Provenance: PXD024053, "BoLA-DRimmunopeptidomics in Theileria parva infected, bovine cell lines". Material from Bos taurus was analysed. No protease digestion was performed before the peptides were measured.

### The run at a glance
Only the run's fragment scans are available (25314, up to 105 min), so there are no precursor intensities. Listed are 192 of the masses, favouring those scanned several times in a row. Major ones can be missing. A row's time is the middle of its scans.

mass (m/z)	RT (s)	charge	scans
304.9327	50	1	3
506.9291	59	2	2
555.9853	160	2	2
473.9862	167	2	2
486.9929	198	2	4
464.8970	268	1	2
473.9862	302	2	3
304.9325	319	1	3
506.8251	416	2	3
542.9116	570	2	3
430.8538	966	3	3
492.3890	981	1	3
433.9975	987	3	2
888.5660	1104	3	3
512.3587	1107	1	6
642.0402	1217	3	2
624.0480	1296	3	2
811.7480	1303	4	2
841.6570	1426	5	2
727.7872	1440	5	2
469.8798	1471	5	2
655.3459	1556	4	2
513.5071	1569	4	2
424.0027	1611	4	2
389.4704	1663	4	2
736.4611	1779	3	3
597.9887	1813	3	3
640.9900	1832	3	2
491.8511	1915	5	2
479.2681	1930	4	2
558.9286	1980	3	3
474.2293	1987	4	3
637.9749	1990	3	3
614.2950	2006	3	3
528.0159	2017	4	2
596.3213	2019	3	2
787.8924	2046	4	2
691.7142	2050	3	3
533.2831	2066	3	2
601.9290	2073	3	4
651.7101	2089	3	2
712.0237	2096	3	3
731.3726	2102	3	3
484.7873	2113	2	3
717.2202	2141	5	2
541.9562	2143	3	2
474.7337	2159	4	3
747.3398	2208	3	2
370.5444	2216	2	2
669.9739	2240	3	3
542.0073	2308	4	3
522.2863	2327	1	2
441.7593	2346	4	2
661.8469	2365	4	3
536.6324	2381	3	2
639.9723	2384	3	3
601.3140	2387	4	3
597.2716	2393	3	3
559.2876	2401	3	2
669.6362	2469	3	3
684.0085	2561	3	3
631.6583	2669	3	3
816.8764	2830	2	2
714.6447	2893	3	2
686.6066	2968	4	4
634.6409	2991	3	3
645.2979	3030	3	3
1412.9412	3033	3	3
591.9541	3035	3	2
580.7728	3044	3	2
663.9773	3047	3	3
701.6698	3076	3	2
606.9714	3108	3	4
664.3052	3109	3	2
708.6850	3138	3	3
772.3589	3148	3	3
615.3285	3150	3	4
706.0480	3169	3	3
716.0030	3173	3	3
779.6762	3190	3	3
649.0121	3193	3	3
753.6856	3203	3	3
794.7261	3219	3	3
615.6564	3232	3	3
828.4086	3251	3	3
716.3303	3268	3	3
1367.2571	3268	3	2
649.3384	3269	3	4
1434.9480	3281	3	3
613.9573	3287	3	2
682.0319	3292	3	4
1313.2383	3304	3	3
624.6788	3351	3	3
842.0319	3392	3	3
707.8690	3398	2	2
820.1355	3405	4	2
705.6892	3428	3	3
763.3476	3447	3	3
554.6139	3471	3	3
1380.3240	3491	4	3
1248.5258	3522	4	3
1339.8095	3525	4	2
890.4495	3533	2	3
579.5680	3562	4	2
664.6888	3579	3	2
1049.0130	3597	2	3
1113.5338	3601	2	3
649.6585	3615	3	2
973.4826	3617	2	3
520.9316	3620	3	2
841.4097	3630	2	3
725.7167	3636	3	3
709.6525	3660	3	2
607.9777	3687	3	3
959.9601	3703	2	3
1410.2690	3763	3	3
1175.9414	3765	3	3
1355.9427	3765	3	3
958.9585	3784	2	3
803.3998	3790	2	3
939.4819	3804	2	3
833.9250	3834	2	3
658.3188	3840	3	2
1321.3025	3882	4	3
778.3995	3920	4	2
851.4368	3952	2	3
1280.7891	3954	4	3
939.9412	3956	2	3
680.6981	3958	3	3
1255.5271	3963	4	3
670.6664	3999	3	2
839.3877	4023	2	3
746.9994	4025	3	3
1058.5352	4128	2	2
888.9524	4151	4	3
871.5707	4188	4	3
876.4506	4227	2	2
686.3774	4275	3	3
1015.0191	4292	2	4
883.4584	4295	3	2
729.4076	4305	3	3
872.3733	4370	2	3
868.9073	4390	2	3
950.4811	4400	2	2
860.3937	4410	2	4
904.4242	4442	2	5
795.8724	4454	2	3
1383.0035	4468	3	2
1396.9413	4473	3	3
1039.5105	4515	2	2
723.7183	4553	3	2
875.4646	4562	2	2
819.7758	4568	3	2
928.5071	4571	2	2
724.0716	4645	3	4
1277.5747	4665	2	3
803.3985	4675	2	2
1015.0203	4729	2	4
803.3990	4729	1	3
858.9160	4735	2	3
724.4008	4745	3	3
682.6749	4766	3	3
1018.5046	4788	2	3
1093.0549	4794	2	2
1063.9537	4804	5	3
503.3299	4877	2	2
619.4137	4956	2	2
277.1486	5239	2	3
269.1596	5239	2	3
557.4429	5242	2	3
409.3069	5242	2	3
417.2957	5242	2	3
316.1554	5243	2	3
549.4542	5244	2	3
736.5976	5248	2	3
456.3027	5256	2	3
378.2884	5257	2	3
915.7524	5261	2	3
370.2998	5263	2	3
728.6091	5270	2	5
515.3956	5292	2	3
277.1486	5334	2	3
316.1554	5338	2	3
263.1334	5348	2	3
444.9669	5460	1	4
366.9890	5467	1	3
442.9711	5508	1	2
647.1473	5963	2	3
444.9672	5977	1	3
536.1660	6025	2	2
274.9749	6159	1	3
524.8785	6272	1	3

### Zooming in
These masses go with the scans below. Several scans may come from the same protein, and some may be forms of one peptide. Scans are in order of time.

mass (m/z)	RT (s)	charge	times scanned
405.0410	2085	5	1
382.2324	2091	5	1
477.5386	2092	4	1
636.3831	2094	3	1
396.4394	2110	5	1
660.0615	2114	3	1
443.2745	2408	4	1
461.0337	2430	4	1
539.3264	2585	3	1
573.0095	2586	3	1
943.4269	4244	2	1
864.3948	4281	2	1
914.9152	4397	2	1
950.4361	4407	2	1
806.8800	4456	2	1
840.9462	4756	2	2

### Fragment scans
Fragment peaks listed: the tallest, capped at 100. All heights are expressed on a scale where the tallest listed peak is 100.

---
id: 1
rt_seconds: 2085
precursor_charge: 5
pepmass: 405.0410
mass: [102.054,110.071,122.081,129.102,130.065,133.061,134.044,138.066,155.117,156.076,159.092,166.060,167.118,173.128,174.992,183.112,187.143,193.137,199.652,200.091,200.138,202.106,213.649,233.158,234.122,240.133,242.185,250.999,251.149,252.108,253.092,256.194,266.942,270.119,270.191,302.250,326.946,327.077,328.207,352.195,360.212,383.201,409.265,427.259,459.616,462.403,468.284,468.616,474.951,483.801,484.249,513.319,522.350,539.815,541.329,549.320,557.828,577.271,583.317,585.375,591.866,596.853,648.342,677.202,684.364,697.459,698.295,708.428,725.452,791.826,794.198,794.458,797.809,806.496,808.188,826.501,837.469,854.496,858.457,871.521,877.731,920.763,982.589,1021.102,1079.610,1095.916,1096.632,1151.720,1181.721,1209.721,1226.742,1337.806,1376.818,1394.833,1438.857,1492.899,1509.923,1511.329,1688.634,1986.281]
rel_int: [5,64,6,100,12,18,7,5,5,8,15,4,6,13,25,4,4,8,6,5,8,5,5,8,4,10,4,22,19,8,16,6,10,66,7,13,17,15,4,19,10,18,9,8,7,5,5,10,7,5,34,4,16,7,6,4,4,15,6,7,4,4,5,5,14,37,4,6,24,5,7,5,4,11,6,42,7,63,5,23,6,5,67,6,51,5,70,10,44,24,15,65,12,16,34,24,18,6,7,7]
Peptide call: RRLIWEKNLKTVTLHN
Chance of being right: 99%
From: Cathepsin S (CTSS, P25326)
Peak annotations: 102.054 immonium E, 110.071 immonium H, 133.061 y1, 159.092 immonium W, 213.649 b3++, 242.185 internal LK, 251.149 internal LH, 252.108 y2-H2O, 253.092 y2-NH3, 270.119 y2, 270.191 b4++, 352.195 internal TLH, 383.201 y3, 409.265 b3-NH3, 484.249 y4, 513.319 b12+++, 522.350 b4-NH3, 539.815 b8-H2O++, 583.317 y5, 596.853 b9-NH3++, 684.364 y6, 697.459 a5, 708.428 b5-NH3, 725.452 b5, 826.501 a6, 837.469 b6-NH3, 854.496 b6, 982.589 b7, 1079.610 b8-NH3, 1096.632 b8, 1181.721 a9, 1209.721 b9, 1337.806 b10, 1438.857 b11

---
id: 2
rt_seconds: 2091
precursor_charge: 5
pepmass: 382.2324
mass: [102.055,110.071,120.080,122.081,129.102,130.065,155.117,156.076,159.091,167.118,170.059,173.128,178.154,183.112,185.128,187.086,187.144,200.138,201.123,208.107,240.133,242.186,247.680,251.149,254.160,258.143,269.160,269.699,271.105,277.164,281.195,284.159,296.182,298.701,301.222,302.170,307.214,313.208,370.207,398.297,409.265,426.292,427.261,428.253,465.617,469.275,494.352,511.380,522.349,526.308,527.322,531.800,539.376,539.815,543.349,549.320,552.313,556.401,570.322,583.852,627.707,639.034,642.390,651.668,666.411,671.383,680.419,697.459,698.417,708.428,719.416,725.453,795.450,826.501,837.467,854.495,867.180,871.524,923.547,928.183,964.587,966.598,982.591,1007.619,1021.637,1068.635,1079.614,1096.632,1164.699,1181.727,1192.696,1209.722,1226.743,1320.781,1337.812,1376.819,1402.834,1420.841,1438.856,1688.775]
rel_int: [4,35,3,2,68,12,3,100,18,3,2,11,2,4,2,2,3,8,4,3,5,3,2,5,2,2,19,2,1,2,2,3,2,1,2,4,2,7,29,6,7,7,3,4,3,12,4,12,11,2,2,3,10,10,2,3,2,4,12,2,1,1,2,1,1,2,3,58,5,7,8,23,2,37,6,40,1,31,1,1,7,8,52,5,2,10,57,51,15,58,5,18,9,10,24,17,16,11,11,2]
Against scan 1, this peptide measures about 114.04 Da lighter. Recurring here: that scan's b5, b6, b7, b8, b9, b10 and b11. Shifted by that mass: that scan's y2 to 156.076 (y1 here), y3 to 269.160 (y2 here), y4 to 370.207 (y3 here), y5 to 469.275 (y4 here), y6 to 570.322 (y5 here).
Peptide call: RRLIWEKNLKTVTLH
Chance of being right: 99%
From: Cathepsin S (CTSS, P25326)
Peak annotations: 102.055 immonium E, 110.071 immonium H, 156.076 y1, 159.091 immonium W, 173.128 internal TV-CO, 183.112 internal TV-H2O, 201.123 internal TV, 240.133 internal EK-H2O, 242.186 internal LK, 251.149 y2-H2O, 258.143 internal EK, 269.160 y2, 284.159 internal TVT-H2O, 296.182 b2-NH3, 302.170 internal TVT, 313.208 b2, 370.207 y3, 398.297 a3, 409.265 b3-NH3, 426.292 b3, 469.275 y4, 511.380 a4, 522.349 b4-NH3, 527.322 y9++, 539.376 b4, 539.815 b8-H2O++, 552.313 y5-H2O, 570.322 y5, 697.459 a5, 698.417 y6, 708.428 b5-NH3, 725.453 b5, 826.501 a6, 837.467 b6-NH3, 854.495 b6, 964.587 b7-H2O, 982.591 b7, 1068.635 a8, 1079.614 b8-NH3, 1096.632 b8, 1181.727 a9, 1192.696 b9-NH3, 1209.722 b9, 1320.781 b10-NH3, 1337.812 b10, 1420.841 b11-H2O, 1438.856 b11

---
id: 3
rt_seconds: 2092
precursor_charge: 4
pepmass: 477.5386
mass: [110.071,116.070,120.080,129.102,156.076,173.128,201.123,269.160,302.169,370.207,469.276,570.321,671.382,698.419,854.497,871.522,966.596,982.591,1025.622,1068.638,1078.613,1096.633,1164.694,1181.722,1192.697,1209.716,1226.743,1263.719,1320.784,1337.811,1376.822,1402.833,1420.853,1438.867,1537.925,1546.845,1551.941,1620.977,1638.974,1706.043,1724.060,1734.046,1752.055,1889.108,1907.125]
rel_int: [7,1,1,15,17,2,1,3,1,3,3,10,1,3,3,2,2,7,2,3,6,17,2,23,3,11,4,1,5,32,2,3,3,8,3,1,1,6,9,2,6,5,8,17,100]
The same neutral mass as scan 2, at another charge and at about the same time. Shared peaks include scan 2's b10, b11, y1, y2, y3, y4, y5 and y6.
Peptide call: RRLIWEKNLKTVTLH
Chance of being right: 99%
From: Cathepsin S (CTSS, P25326)
Peak annotations: 110.071 immonium H, 156.076 y1, 173.128 internal TV-CO, 201.123 internal TV, 269.160 y2, 302.169 internal TVT, 370.207 y3, 469.276 y4, 570.321 y5, 698.419 y6, 854.497 b6, 982.591 b7, 1068.638 a8, 1078.613 b8-H2O, 1096.633 b8, 1181.722 a9, 1192.697 b9-NH3, 1209.716 b9, 1320.784 b10-NH3, 1337.811 b10, 1420.853 b11-H2O, 1438.867 b11, 1537.925 b12, 1620.977 b13-H2O, 1638.974 b13, 1724.060 a14, 1734.046 b14-H2O, 1752.055 b14, 1907.125 parent

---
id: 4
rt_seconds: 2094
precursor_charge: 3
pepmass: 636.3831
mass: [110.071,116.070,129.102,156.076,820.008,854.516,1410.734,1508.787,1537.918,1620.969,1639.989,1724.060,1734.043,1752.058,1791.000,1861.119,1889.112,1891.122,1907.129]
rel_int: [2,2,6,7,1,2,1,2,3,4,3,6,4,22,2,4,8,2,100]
Same neutral mass as scan 3, at another charge and at about the same time. The peaks in common include scan 3's b6, b12, b14 and y1.
Peptide call: RRLIWEKNLKTVTLH
Chance of being right: 90%
From: Cathepsin S (CTSS, P25326)
Peak annotations: 110.071 immonium H, 156.076 y1, 820.008 b13++, 854.516 b6, 1537.918 b12, 1620.969 b13-H2O, 1724.060 a14, 1734.043 b14-H2O, 1752.058 b14, 1907.129 parent

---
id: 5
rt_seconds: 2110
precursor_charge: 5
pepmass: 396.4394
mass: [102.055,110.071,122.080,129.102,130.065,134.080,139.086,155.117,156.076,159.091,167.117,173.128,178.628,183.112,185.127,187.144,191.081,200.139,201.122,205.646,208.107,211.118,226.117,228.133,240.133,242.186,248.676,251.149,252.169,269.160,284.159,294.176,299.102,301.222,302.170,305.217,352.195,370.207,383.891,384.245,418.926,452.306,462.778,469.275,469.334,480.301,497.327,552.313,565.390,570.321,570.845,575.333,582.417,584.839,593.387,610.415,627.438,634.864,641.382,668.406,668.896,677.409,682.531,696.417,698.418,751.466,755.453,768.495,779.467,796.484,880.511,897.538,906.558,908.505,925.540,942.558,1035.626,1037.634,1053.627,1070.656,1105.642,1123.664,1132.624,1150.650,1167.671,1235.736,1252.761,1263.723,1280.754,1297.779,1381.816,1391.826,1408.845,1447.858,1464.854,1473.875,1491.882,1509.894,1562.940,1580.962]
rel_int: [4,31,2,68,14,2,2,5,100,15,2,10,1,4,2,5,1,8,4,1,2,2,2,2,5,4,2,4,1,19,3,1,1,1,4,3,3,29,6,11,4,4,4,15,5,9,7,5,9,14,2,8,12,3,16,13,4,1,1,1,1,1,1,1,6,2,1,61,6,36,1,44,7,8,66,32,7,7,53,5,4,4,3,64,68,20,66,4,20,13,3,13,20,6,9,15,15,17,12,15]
Compared with scan 2, the neutral mass is about 71.03 Da heavier. Shared peaks include that scan's y1, y2, y3, y4, y5 and y6. Moved by the same mass: scan 2's b2 to 384.245 (b3 here), b3 to 497.327 (b4 here), b4 to 610.415 (b5 here), b5 to 796.484 (b6 here), b6 to 925.540 (b7 here).
Peptide call: ARRLIWEKNLKTVTLH
Chance of being right: 99%
From: Cathepsin S (CTSS, P25326)
Peak annotations: 102.055 immonium E, 110.071 immonium H, 156.076 y1, 159.091 immonium W, 173.128 internal TV-CO, 183.112 internal TV-H2O, 200.139 internal NL-CO, 201.122 internal TV, 211.118 b2-NH3, 228.133 internal NL, 242.186 internal LK, 251.149 y2-H2O, 269.160 y2, 284.159 internal TVT-H2O, 302.170 internal TVT, 352.195 y3-H2O, 370.207 y3, 384.245 b3, 469.275 y4, 469.334 a4, 480.301 b4-NH3, 497.327 b4, 552.313 y5-H2O, 570.321 y5, 575.333 b9-H2O++, 582.417 a5, 593.387 b5-NH3, 610.415 b5, 696.417 b11-NH3++, 698.418 y6, 755.453 b12++, 768.495 a6, 779.467 b6-NH3, 796.484 b6, 897.538 a7, 908.505 b7-NH3, 925.540 b7, 1035.626 b8-H2O, 1053.627 b8, 1150.650 b9-NH3, 1167.671 b9, 1252.761 a10, 1263.723 b10-NH3, 1280.754 b10, 1391.826 b11-NH3, 1408.845 b11, 1491.882 b12-H2O, 1509.894 b12

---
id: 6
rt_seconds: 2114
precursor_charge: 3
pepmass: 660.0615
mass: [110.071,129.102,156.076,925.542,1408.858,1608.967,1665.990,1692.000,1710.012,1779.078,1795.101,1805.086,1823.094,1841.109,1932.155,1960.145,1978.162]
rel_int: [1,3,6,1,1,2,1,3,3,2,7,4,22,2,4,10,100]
The same neutral mass as scan 5, at another charge and at about the same time. Recurring here: scan 5's b7, b11 and y1.
Peptide call: ARRLIWEKNLKTVTLH
Chance of being right: 90%
From: Cathepsin S (CTSS, P25326)
Peak annotations: 110.071 immonium H, 156.076 y1, 925.542 b7, 1408.858 b11, 1608.967 b13, 1692.000 b14-H2O, 1710.012 b14, 1795.101 a15, 1805.086 b15-H2O, 1823.094 b15, 1978.162 parent

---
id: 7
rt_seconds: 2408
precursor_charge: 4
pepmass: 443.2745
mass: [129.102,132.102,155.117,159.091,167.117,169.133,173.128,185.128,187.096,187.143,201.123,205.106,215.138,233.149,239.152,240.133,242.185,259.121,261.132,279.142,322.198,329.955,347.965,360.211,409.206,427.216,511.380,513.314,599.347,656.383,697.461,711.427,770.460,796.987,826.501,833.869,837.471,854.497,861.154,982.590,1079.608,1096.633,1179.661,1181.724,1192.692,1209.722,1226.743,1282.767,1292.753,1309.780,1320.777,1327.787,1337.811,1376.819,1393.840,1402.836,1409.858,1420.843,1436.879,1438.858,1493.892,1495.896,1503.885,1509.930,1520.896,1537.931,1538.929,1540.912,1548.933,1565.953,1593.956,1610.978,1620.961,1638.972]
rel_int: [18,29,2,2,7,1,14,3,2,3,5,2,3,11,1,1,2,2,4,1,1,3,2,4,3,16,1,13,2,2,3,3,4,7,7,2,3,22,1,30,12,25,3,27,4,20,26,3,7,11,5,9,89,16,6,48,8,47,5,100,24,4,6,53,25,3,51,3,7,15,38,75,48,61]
Relative to scan 3, this peptide measures about 137.06 Da lighter. Recurring here: scan 3's b6, b7, b8, b9, b10, b11, b12 and b13. Moved by the same mass: scan 3's y2 to 132.102 (y1 here), y3 to 233.149 (y2 here).
Peptide call: RRLIWEKNLKTVTL
Chance of being right: 99%
From: Cathepsin S (CTSS, P25326)
Peak annotations: 132.102 y1, 159.091 immonium W, 173.128 internal TV-CO, 201.123 internal TV, 215.138 y2-H2O, 233.149 y2, 242.185 internal LK, 513.314 b12+++, 826.501 a6, 837.471 b6-NH3, 854.497 b6, 982.590 b7, 1079.608 b8-NH3, 1096.633 b8, 1181.724 a9, 1192.692 b9-NH3, 1209.722 b9, 1320.777 b10-NH3, 1337.811 b10, 1420.843 b11-H2O, 1438.858 b11, 1509.930 a12, 1520.896 b12-NH3, 1537.931 b12, 1610.978 a13, 1620.961 b13-H2O, 1638.972 b13

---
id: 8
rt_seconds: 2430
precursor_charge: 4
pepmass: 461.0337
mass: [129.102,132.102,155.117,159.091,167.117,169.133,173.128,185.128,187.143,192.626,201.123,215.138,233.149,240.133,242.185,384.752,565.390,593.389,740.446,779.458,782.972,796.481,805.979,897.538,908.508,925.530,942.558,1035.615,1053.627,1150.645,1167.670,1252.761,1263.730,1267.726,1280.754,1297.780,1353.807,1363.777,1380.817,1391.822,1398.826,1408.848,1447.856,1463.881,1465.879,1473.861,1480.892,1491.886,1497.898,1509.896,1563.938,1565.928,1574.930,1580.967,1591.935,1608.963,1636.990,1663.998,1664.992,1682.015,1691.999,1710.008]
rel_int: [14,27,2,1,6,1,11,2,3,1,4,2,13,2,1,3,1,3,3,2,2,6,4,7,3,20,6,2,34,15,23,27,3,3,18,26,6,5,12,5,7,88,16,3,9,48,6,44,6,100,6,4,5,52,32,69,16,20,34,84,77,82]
Compared with scan 7, the neutral mass is about 71.04 Da heavier. Recurring here: scan 7's y1 and y2. Shifted by that mass: scan 7's b6 to 925.530 (b7 here), b7 to 1053.627 (b8 here), b8 to 1167.670 (b9 here), b9 to 1280.754 (b10 here), b10 to 1408.848 (b11 here).
Peptide call: ARRLIWEKNLKTVTL
Chance of being right: 99%
From: Cathepsin S (CTSS, P25326)
Peak annotations: 132.102 y1, 159.091 immonium W, 173.128 internal TV-CO, 192.626 b3++, 201.123 internal TV, 215.138 y2-H2O, 233.149 y2, 242.185 internal LK, 593.389 b5-NH3, 779.458 b6-NH3, 897.538 a7, 908.508 b7-NH3, 925.530 b7, 1035.615 b8-H2O, 1053.627 b8, 1150.645 b9-NH3, 1167.670 b9, 1252.761 a10, 1263.730 b10-NH3, 1280.754 b10, 1391.822 b11-NH3, 1408.848 b11, 1491.886 b12-H2O, 1509.896 b12, 1580.967 a13, 1591.935 b13-NH3, 1608.963 b13, 1682.015 a14, 1691.999 b14-H2O, 1710.008 b14

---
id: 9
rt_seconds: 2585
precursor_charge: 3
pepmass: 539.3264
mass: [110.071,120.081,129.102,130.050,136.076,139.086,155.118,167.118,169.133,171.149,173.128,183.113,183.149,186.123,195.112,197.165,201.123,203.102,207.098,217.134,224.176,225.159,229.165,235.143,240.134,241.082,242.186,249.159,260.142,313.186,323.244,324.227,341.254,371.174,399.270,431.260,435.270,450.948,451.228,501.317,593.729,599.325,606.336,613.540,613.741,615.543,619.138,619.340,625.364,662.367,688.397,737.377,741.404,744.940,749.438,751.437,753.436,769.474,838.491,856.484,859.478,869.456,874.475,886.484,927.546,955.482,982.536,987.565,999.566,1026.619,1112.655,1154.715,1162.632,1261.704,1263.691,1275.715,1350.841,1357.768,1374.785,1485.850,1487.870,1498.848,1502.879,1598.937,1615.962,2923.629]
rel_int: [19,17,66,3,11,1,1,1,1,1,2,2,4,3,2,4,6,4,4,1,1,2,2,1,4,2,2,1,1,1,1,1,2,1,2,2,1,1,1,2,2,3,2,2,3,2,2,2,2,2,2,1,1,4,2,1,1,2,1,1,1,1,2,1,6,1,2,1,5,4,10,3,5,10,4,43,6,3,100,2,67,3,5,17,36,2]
Peptide call: KLVYILNRDAAARL
Chance of being right: 99%
From: Splicing factor 3B subunit 3 (SF3B3, A0JN52)
Peak annotations: 136.076 immonium Y, 224.176 b2-H2O, 225.159 b2-NH3, 242.186 b2, 323.244 b3-H2O, 324.227 b3-NH3, 341.254 b3, 501.317 y5, 869.456 y8-NH3, 886.484 y8, 982.536 y9-NH3, 999.566 y9, 1112.655 y10, 1275.715 y11, 1357.768 y12-NH3, 1374.785 y12, 1487.870 y13, 1615.962 parent

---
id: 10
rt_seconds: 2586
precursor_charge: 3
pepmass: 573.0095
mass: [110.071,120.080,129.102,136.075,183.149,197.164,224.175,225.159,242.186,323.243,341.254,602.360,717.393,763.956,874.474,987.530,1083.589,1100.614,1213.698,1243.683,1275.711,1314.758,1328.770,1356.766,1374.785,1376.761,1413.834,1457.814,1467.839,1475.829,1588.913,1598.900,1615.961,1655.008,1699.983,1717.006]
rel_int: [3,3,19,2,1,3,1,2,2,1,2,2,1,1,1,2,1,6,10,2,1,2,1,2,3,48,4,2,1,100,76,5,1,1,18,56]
Relative to scan 9, the neutral mass is about 101.05 Da heavier. Shared peaks include scan 9's b2 and b3. Shifted by that mass: that scan's y5 to 602.360 (y6 here), y8 to 987.530 (y9 here), y9 to 1100.614 (y10 here), y10 to 1213.698 (y11 here), y11 to 1376.761 (y12 here).
Peptide call: KLVYILNRDAAARLT
Chance of being right: 99%
From: Splicing factor 3B subunit 3 (SF3B3, A0JN52)
Peak annotations: 136.075 immonium Y, 224.175 b2-H2O, 225.159 b2-NH3, 242.186 b2, 323.243 b3-H2O, 341.254 b3, 602.360 y6, 717.393 y7, 987.530 y9, 1083.589 y10-NH3, 1100.614 y10, 1213.698 y11, 1328.770 b12, 1376.761 y12, 1457.814 y13-H2O, 1467.839 b13-NH3, 1475.829 y13, 1588.913 y14, 1717.006 parent

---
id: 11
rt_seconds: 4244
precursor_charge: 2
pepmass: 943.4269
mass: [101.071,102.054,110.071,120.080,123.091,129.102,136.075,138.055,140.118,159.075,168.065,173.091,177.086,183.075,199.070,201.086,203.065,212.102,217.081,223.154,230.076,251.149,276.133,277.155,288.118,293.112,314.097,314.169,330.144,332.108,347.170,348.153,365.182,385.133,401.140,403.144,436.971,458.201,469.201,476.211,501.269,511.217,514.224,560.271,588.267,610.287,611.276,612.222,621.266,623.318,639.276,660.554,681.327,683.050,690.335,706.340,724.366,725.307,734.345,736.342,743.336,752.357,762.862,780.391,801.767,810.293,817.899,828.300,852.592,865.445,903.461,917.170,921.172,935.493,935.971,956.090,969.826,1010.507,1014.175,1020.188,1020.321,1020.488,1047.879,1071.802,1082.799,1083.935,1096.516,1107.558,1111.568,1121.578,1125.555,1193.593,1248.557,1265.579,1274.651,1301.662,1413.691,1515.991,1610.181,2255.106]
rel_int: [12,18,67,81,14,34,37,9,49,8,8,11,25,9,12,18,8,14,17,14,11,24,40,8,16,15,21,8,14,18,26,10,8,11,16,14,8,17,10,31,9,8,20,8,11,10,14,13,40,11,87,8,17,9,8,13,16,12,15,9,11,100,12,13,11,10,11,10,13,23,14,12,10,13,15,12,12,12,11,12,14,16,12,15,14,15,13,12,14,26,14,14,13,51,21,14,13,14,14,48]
Peptide call: EAFQYIIDNNGIDSEAS
Chance of being right: 99%
From: Cathepsin S (CTSS, P25326)
Peak annotations: 101.071 immonium Q, 102.054 a1, 120.080 immonium F, 136.075 immonium Y, 159.075 y2-H2O, 173.091 a2, 177.086 y2, 183.075 b2-H2O, 201.086 b2, 288.118 y3-H2O, 314.097 internal DSE-H2O, 330.144 b3-H2O, 332.108 internal DSE, 347.170 internal AFQ, 348.153 b3, 401.140 internal DNNG, 403.144 internal DSEA, 458.201 b4-H2O, 476.211 b4, 611.276 a5, 621.266 y6, 639.276 b5, 724.366 a6, 734.345 b6-H2O, 752.357 b6, 865.445 b7, 1248.557 b11-NH3, 1265.579 b11

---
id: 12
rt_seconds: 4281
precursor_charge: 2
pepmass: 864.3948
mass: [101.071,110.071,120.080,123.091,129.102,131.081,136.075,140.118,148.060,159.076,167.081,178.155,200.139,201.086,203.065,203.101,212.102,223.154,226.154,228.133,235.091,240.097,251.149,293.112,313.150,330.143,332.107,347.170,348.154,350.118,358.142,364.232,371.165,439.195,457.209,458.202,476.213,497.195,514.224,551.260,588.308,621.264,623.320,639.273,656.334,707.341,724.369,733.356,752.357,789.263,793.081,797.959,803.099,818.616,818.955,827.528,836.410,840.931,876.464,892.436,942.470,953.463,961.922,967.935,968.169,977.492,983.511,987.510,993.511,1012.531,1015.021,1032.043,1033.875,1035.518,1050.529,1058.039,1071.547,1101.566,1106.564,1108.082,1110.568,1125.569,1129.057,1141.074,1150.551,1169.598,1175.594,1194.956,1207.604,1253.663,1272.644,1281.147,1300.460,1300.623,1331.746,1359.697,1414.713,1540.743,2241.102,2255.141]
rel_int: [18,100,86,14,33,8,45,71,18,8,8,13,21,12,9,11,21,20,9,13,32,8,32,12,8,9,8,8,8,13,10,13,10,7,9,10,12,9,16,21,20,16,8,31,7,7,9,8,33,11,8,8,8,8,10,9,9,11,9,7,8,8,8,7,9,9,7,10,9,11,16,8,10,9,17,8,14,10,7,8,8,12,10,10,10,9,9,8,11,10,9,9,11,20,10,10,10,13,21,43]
Relative to scan 11, the neutral mass is about 158.06 Da lighter. Recurring here: that scan's b2, b3, b4, b5 and b6.
Peptide call: EAFQYIIDNNGIDSE
Chance of being right: 99%
From: Cathepsin S (CTSS, P25326)
Peak annotations: 101.071 immonium Q, 120.080 immonium F, 136.075 immonium Y, 148.060 y1, 201.086 b2, 235.091 y2, 330.143 b3-H2O, 332.107 y3-H2O, 347.170 internal AFQ, 348.154 b3, 350.118 y3, 439.195 internal FQY, 458.202 b4-H2O, 476.213 b4, 621.264 b5-H2O, 639.273 b5, 752.357 b6

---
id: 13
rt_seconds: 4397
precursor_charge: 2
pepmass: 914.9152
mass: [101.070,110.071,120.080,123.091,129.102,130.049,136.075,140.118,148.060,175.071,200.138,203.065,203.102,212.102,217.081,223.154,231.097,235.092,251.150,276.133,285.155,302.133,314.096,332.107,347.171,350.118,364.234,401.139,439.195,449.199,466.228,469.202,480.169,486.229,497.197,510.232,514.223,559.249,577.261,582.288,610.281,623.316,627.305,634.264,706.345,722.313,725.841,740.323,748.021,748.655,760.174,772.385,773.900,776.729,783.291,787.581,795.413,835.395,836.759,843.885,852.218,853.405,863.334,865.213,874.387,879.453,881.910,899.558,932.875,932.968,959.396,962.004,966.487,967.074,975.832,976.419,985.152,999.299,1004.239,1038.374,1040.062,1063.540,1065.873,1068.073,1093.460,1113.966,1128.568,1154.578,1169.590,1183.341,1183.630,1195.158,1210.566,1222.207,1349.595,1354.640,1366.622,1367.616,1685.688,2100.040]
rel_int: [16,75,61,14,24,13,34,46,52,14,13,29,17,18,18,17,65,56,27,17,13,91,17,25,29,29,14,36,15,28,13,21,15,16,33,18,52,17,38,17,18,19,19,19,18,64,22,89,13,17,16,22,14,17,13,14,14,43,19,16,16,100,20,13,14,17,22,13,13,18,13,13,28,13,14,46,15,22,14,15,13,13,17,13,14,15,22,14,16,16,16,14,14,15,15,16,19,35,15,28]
Relative to scan 12, this peptide measures about 101.04 Da heavier. Shared peaks include that scan's y1, y2 and y3. Shifted by that mass: that scan's b2 to 302.133 (b3 here), b3 to 449.199 (b4 here), b4 to 577.261 (b5 here), b5 to 740.323 (b6 here), b6 to 853.405 (b7 here).
Peptide call: TEAFQYIIDNNGIDSE
Chance of being right: 99%
From: Cathepsin S (CTSS, P25326)
Peak annotations: 101.070 immonium Q, 120.080 immonium F, 130.049 y1-H2O, 136.075 immonium Y, 148.060 y1, 175.071 internal DS-CO, 203.065 internal DS, 203.102 a2, 217.081 y2-H2O, 231.097 b2, 235.092 y2, 276.133 internal FQ, 285.155 internal NGI, 302.133 b3, 332.107 y3-H2O, 347.171 internal AFQ, 350.118 y3, 401.139 internal DNNG, 439.195 internal FQY, 449.199 b4, 510.232 internal AFQY, 559.249 b5-H2O, 577.261 b5, 634.264 y6, 722.313 b6-H2O, 740.323 b6, 835.395 b7-H2O, 853.405 b7, 863.334 y8, 959.396 y9-NH3, 966.487 b8, 976.419 y9, 1349.595 b12-NH3, 1366.622 b12

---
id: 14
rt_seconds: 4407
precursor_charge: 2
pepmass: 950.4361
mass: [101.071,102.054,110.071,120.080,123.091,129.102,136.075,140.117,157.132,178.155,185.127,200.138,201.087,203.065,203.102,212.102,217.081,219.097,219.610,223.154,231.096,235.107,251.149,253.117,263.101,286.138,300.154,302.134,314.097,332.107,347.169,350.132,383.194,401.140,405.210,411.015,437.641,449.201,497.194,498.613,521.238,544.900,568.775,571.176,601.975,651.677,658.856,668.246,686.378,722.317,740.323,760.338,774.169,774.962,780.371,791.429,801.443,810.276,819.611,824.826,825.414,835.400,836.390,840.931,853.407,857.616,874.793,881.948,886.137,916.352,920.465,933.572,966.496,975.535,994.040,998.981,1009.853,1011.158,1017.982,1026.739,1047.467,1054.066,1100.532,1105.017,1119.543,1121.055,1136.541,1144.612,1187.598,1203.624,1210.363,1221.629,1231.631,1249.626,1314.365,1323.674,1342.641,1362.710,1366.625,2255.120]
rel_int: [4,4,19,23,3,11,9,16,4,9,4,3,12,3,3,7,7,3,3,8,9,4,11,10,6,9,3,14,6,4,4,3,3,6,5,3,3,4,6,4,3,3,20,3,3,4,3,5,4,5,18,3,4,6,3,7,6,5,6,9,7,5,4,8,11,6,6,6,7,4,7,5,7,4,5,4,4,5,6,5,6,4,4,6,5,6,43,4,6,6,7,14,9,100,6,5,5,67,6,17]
Against scan 13, this peptide measures about 71.04 Da heavier. The peaks in common include scan 13's b2, b3, b4, b6, b7, b8 and b12. Moved by the same mass: scan 13's y1 to 219.097 (y2 here).
Peptide call: TEAFQYIIDNNGIDSEA
Chance of being right: 99%
From: Cathepsin S (CTSS, P25326)
Peak annotations: 101.071 immonium Q, 102.054 immonium E, 120.080 immonium F, 136.075 immonium Y, 201.087 y2-H2O, 203.102 a2, 219.097 y2, 231.096 b2, 302.134 b3, 449.201 b4, 722.317 b6-H2O, 740.323 b6, 825.414 a7, 835.400 b7-H2O, 853.407 b7, 966.496 b8, 1366.625 b12
Further peaks fit a co-eluting peptide: IADTYKVETDIIVADFS [z=2] - 185.127 b2, 253.117 y2, 300.154 b3, 791.429 b7, 920.465 b8, 1136.541 b10, 1249.626 b11, 1362.710 b12

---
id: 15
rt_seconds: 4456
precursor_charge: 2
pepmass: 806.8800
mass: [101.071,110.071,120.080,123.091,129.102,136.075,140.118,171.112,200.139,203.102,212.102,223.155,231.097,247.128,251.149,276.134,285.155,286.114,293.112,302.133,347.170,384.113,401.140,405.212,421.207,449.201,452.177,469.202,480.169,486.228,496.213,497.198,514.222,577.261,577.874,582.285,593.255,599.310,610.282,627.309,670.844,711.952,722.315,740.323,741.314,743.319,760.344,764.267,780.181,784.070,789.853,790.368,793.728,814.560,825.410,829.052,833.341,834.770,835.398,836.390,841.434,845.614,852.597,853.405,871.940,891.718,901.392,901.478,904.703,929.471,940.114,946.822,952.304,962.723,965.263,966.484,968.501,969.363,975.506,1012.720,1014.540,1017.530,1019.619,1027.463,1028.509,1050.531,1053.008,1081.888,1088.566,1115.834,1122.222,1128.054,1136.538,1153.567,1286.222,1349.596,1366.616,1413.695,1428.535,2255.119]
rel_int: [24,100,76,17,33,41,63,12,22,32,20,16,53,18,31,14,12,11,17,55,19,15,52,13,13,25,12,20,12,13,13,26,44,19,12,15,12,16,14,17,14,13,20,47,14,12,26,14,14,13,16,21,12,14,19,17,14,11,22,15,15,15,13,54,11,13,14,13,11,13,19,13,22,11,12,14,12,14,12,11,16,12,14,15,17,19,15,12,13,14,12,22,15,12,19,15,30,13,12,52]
Relative to scan 13, the neutral mass is about 216.07 Da lighter. Recurring here: that scan's b2, b3, b4, b5, b6, b7, b8 and b12. Shifted by that mass: that scan's y9 to 760.344 (y7 here).
Peptide call: TEAFQYIIDNNGID
Chance of being right: 99%
From: Cathepsin S (CTSS, P25326)
Peak annotations: 101.071 immonium Q, 120.080 immonium F, 136.075 immonium Y, 203.102 a2, 231.097 b2, 247.128 y2, 285.155 internal NGI, 286.114 internal NNG, 302.133 b3, 347.170 internal AFQ, 401.140 internal DNNG, 405.212 internal QYI, 421.207 a4, 449.201 b4, 514.222 y5-H2O, 577.261 b5, 722.315 b6-H2O, 740.323 b6, 743.319 y7-NH3, 760.344 y7, 825.410 a7, 835.398 b7-H2O, 853.405 b7, 966.484 b8, 1349.596 b12-NH3, 1366.616 b12

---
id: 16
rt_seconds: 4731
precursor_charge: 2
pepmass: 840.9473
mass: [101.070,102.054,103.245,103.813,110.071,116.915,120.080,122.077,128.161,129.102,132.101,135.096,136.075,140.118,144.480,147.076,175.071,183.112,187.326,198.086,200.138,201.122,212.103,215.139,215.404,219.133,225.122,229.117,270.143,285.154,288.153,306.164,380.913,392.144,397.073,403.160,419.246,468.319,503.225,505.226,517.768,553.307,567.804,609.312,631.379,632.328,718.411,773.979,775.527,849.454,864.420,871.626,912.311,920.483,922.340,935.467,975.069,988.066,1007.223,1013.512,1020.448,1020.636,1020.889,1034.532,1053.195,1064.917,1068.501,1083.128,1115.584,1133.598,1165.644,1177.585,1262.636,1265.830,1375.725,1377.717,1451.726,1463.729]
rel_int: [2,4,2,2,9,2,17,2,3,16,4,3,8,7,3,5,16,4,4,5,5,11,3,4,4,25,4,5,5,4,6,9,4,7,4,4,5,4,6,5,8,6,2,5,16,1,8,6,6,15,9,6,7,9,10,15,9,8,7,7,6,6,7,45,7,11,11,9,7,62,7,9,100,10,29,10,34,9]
Peptide call: KLEFLSMANVELSSL
Chance of being right: 99%
From: Acidic leucine-rich nuclear phosphoprotein 32 family member (ANP32E, Q0VCH0)
Peak annotations: 102.054 immonium E, 120.080 immonium F, 132.101 y1, 147.076 internal SS-CO, 175.071 internal SS, 201.122 y2-H2O, 219.133 y2, 229.117 internal VE, 285.154 internal ANV, 288.153 y3-H2O, 306.164 y3, 419.246 y4, 517.768 b9++, 631.379 b5, 718.411 b6, 849.454 b7, 920.483 b8, 1034.532 b9, 1115.584 b10-H2O, 1133.598 b10, 1262.636 b11, 1375.725 b12

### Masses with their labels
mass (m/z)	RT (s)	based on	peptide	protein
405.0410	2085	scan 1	RRLIWEKNLKTVTLHN	CTSS
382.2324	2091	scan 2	RRLIWEKNLKTVTLH	CTSS
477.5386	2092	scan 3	RRLIWEKNLKTVTLH	CTSS
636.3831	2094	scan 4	RRLIWEKNLKTVTLH	CTSS
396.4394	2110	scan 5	ARRLIWEKNLKTVTLH	CTSS
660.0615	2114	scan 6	ARRLIWEKNLKTVTLH	CTSS
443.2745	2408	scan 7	RRLIWEKNLKTVTL	CTSS
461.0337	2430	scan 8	ARRLIWEKNLKTVTL	CTSS
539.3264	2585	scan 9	KLVYILNRDAAARL	SF3B3
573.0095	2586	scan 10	KLVYILNRDAAARLT	SF3B3
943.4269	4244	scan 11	EAFQYIIDNNGIDSEAS	CTSS
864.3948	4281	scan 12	EAFQYIIDNNGIDSE	CTSS
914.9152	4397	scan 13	TEAFQYIIDNNGIDSE	CTSS
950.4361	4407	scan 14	TEAFQYIIDNNGIDSEA	CTSS
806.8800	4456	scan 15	TEAFQYIIDNNGID	CTSS
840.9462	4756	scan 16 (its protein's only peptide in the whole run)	KLEFLSMANVELSSL	ANP32E (rests on one peptide)

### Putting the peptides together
- Scans 1, 2, 3, 4, 5, 6, 7, 8, 11, 12, 13, 14 and 15: 10 peptides of Cathepsin S (CTSS, P25326). These scans cover residues 47-63 and 186-203 of its 331 residues.
- Scans 9 and 10: 2 peptides of Splicing factor 3B subunit 3 (SF3B3, A0JN52). These scans cover residues 139-153 of its 1217 residues.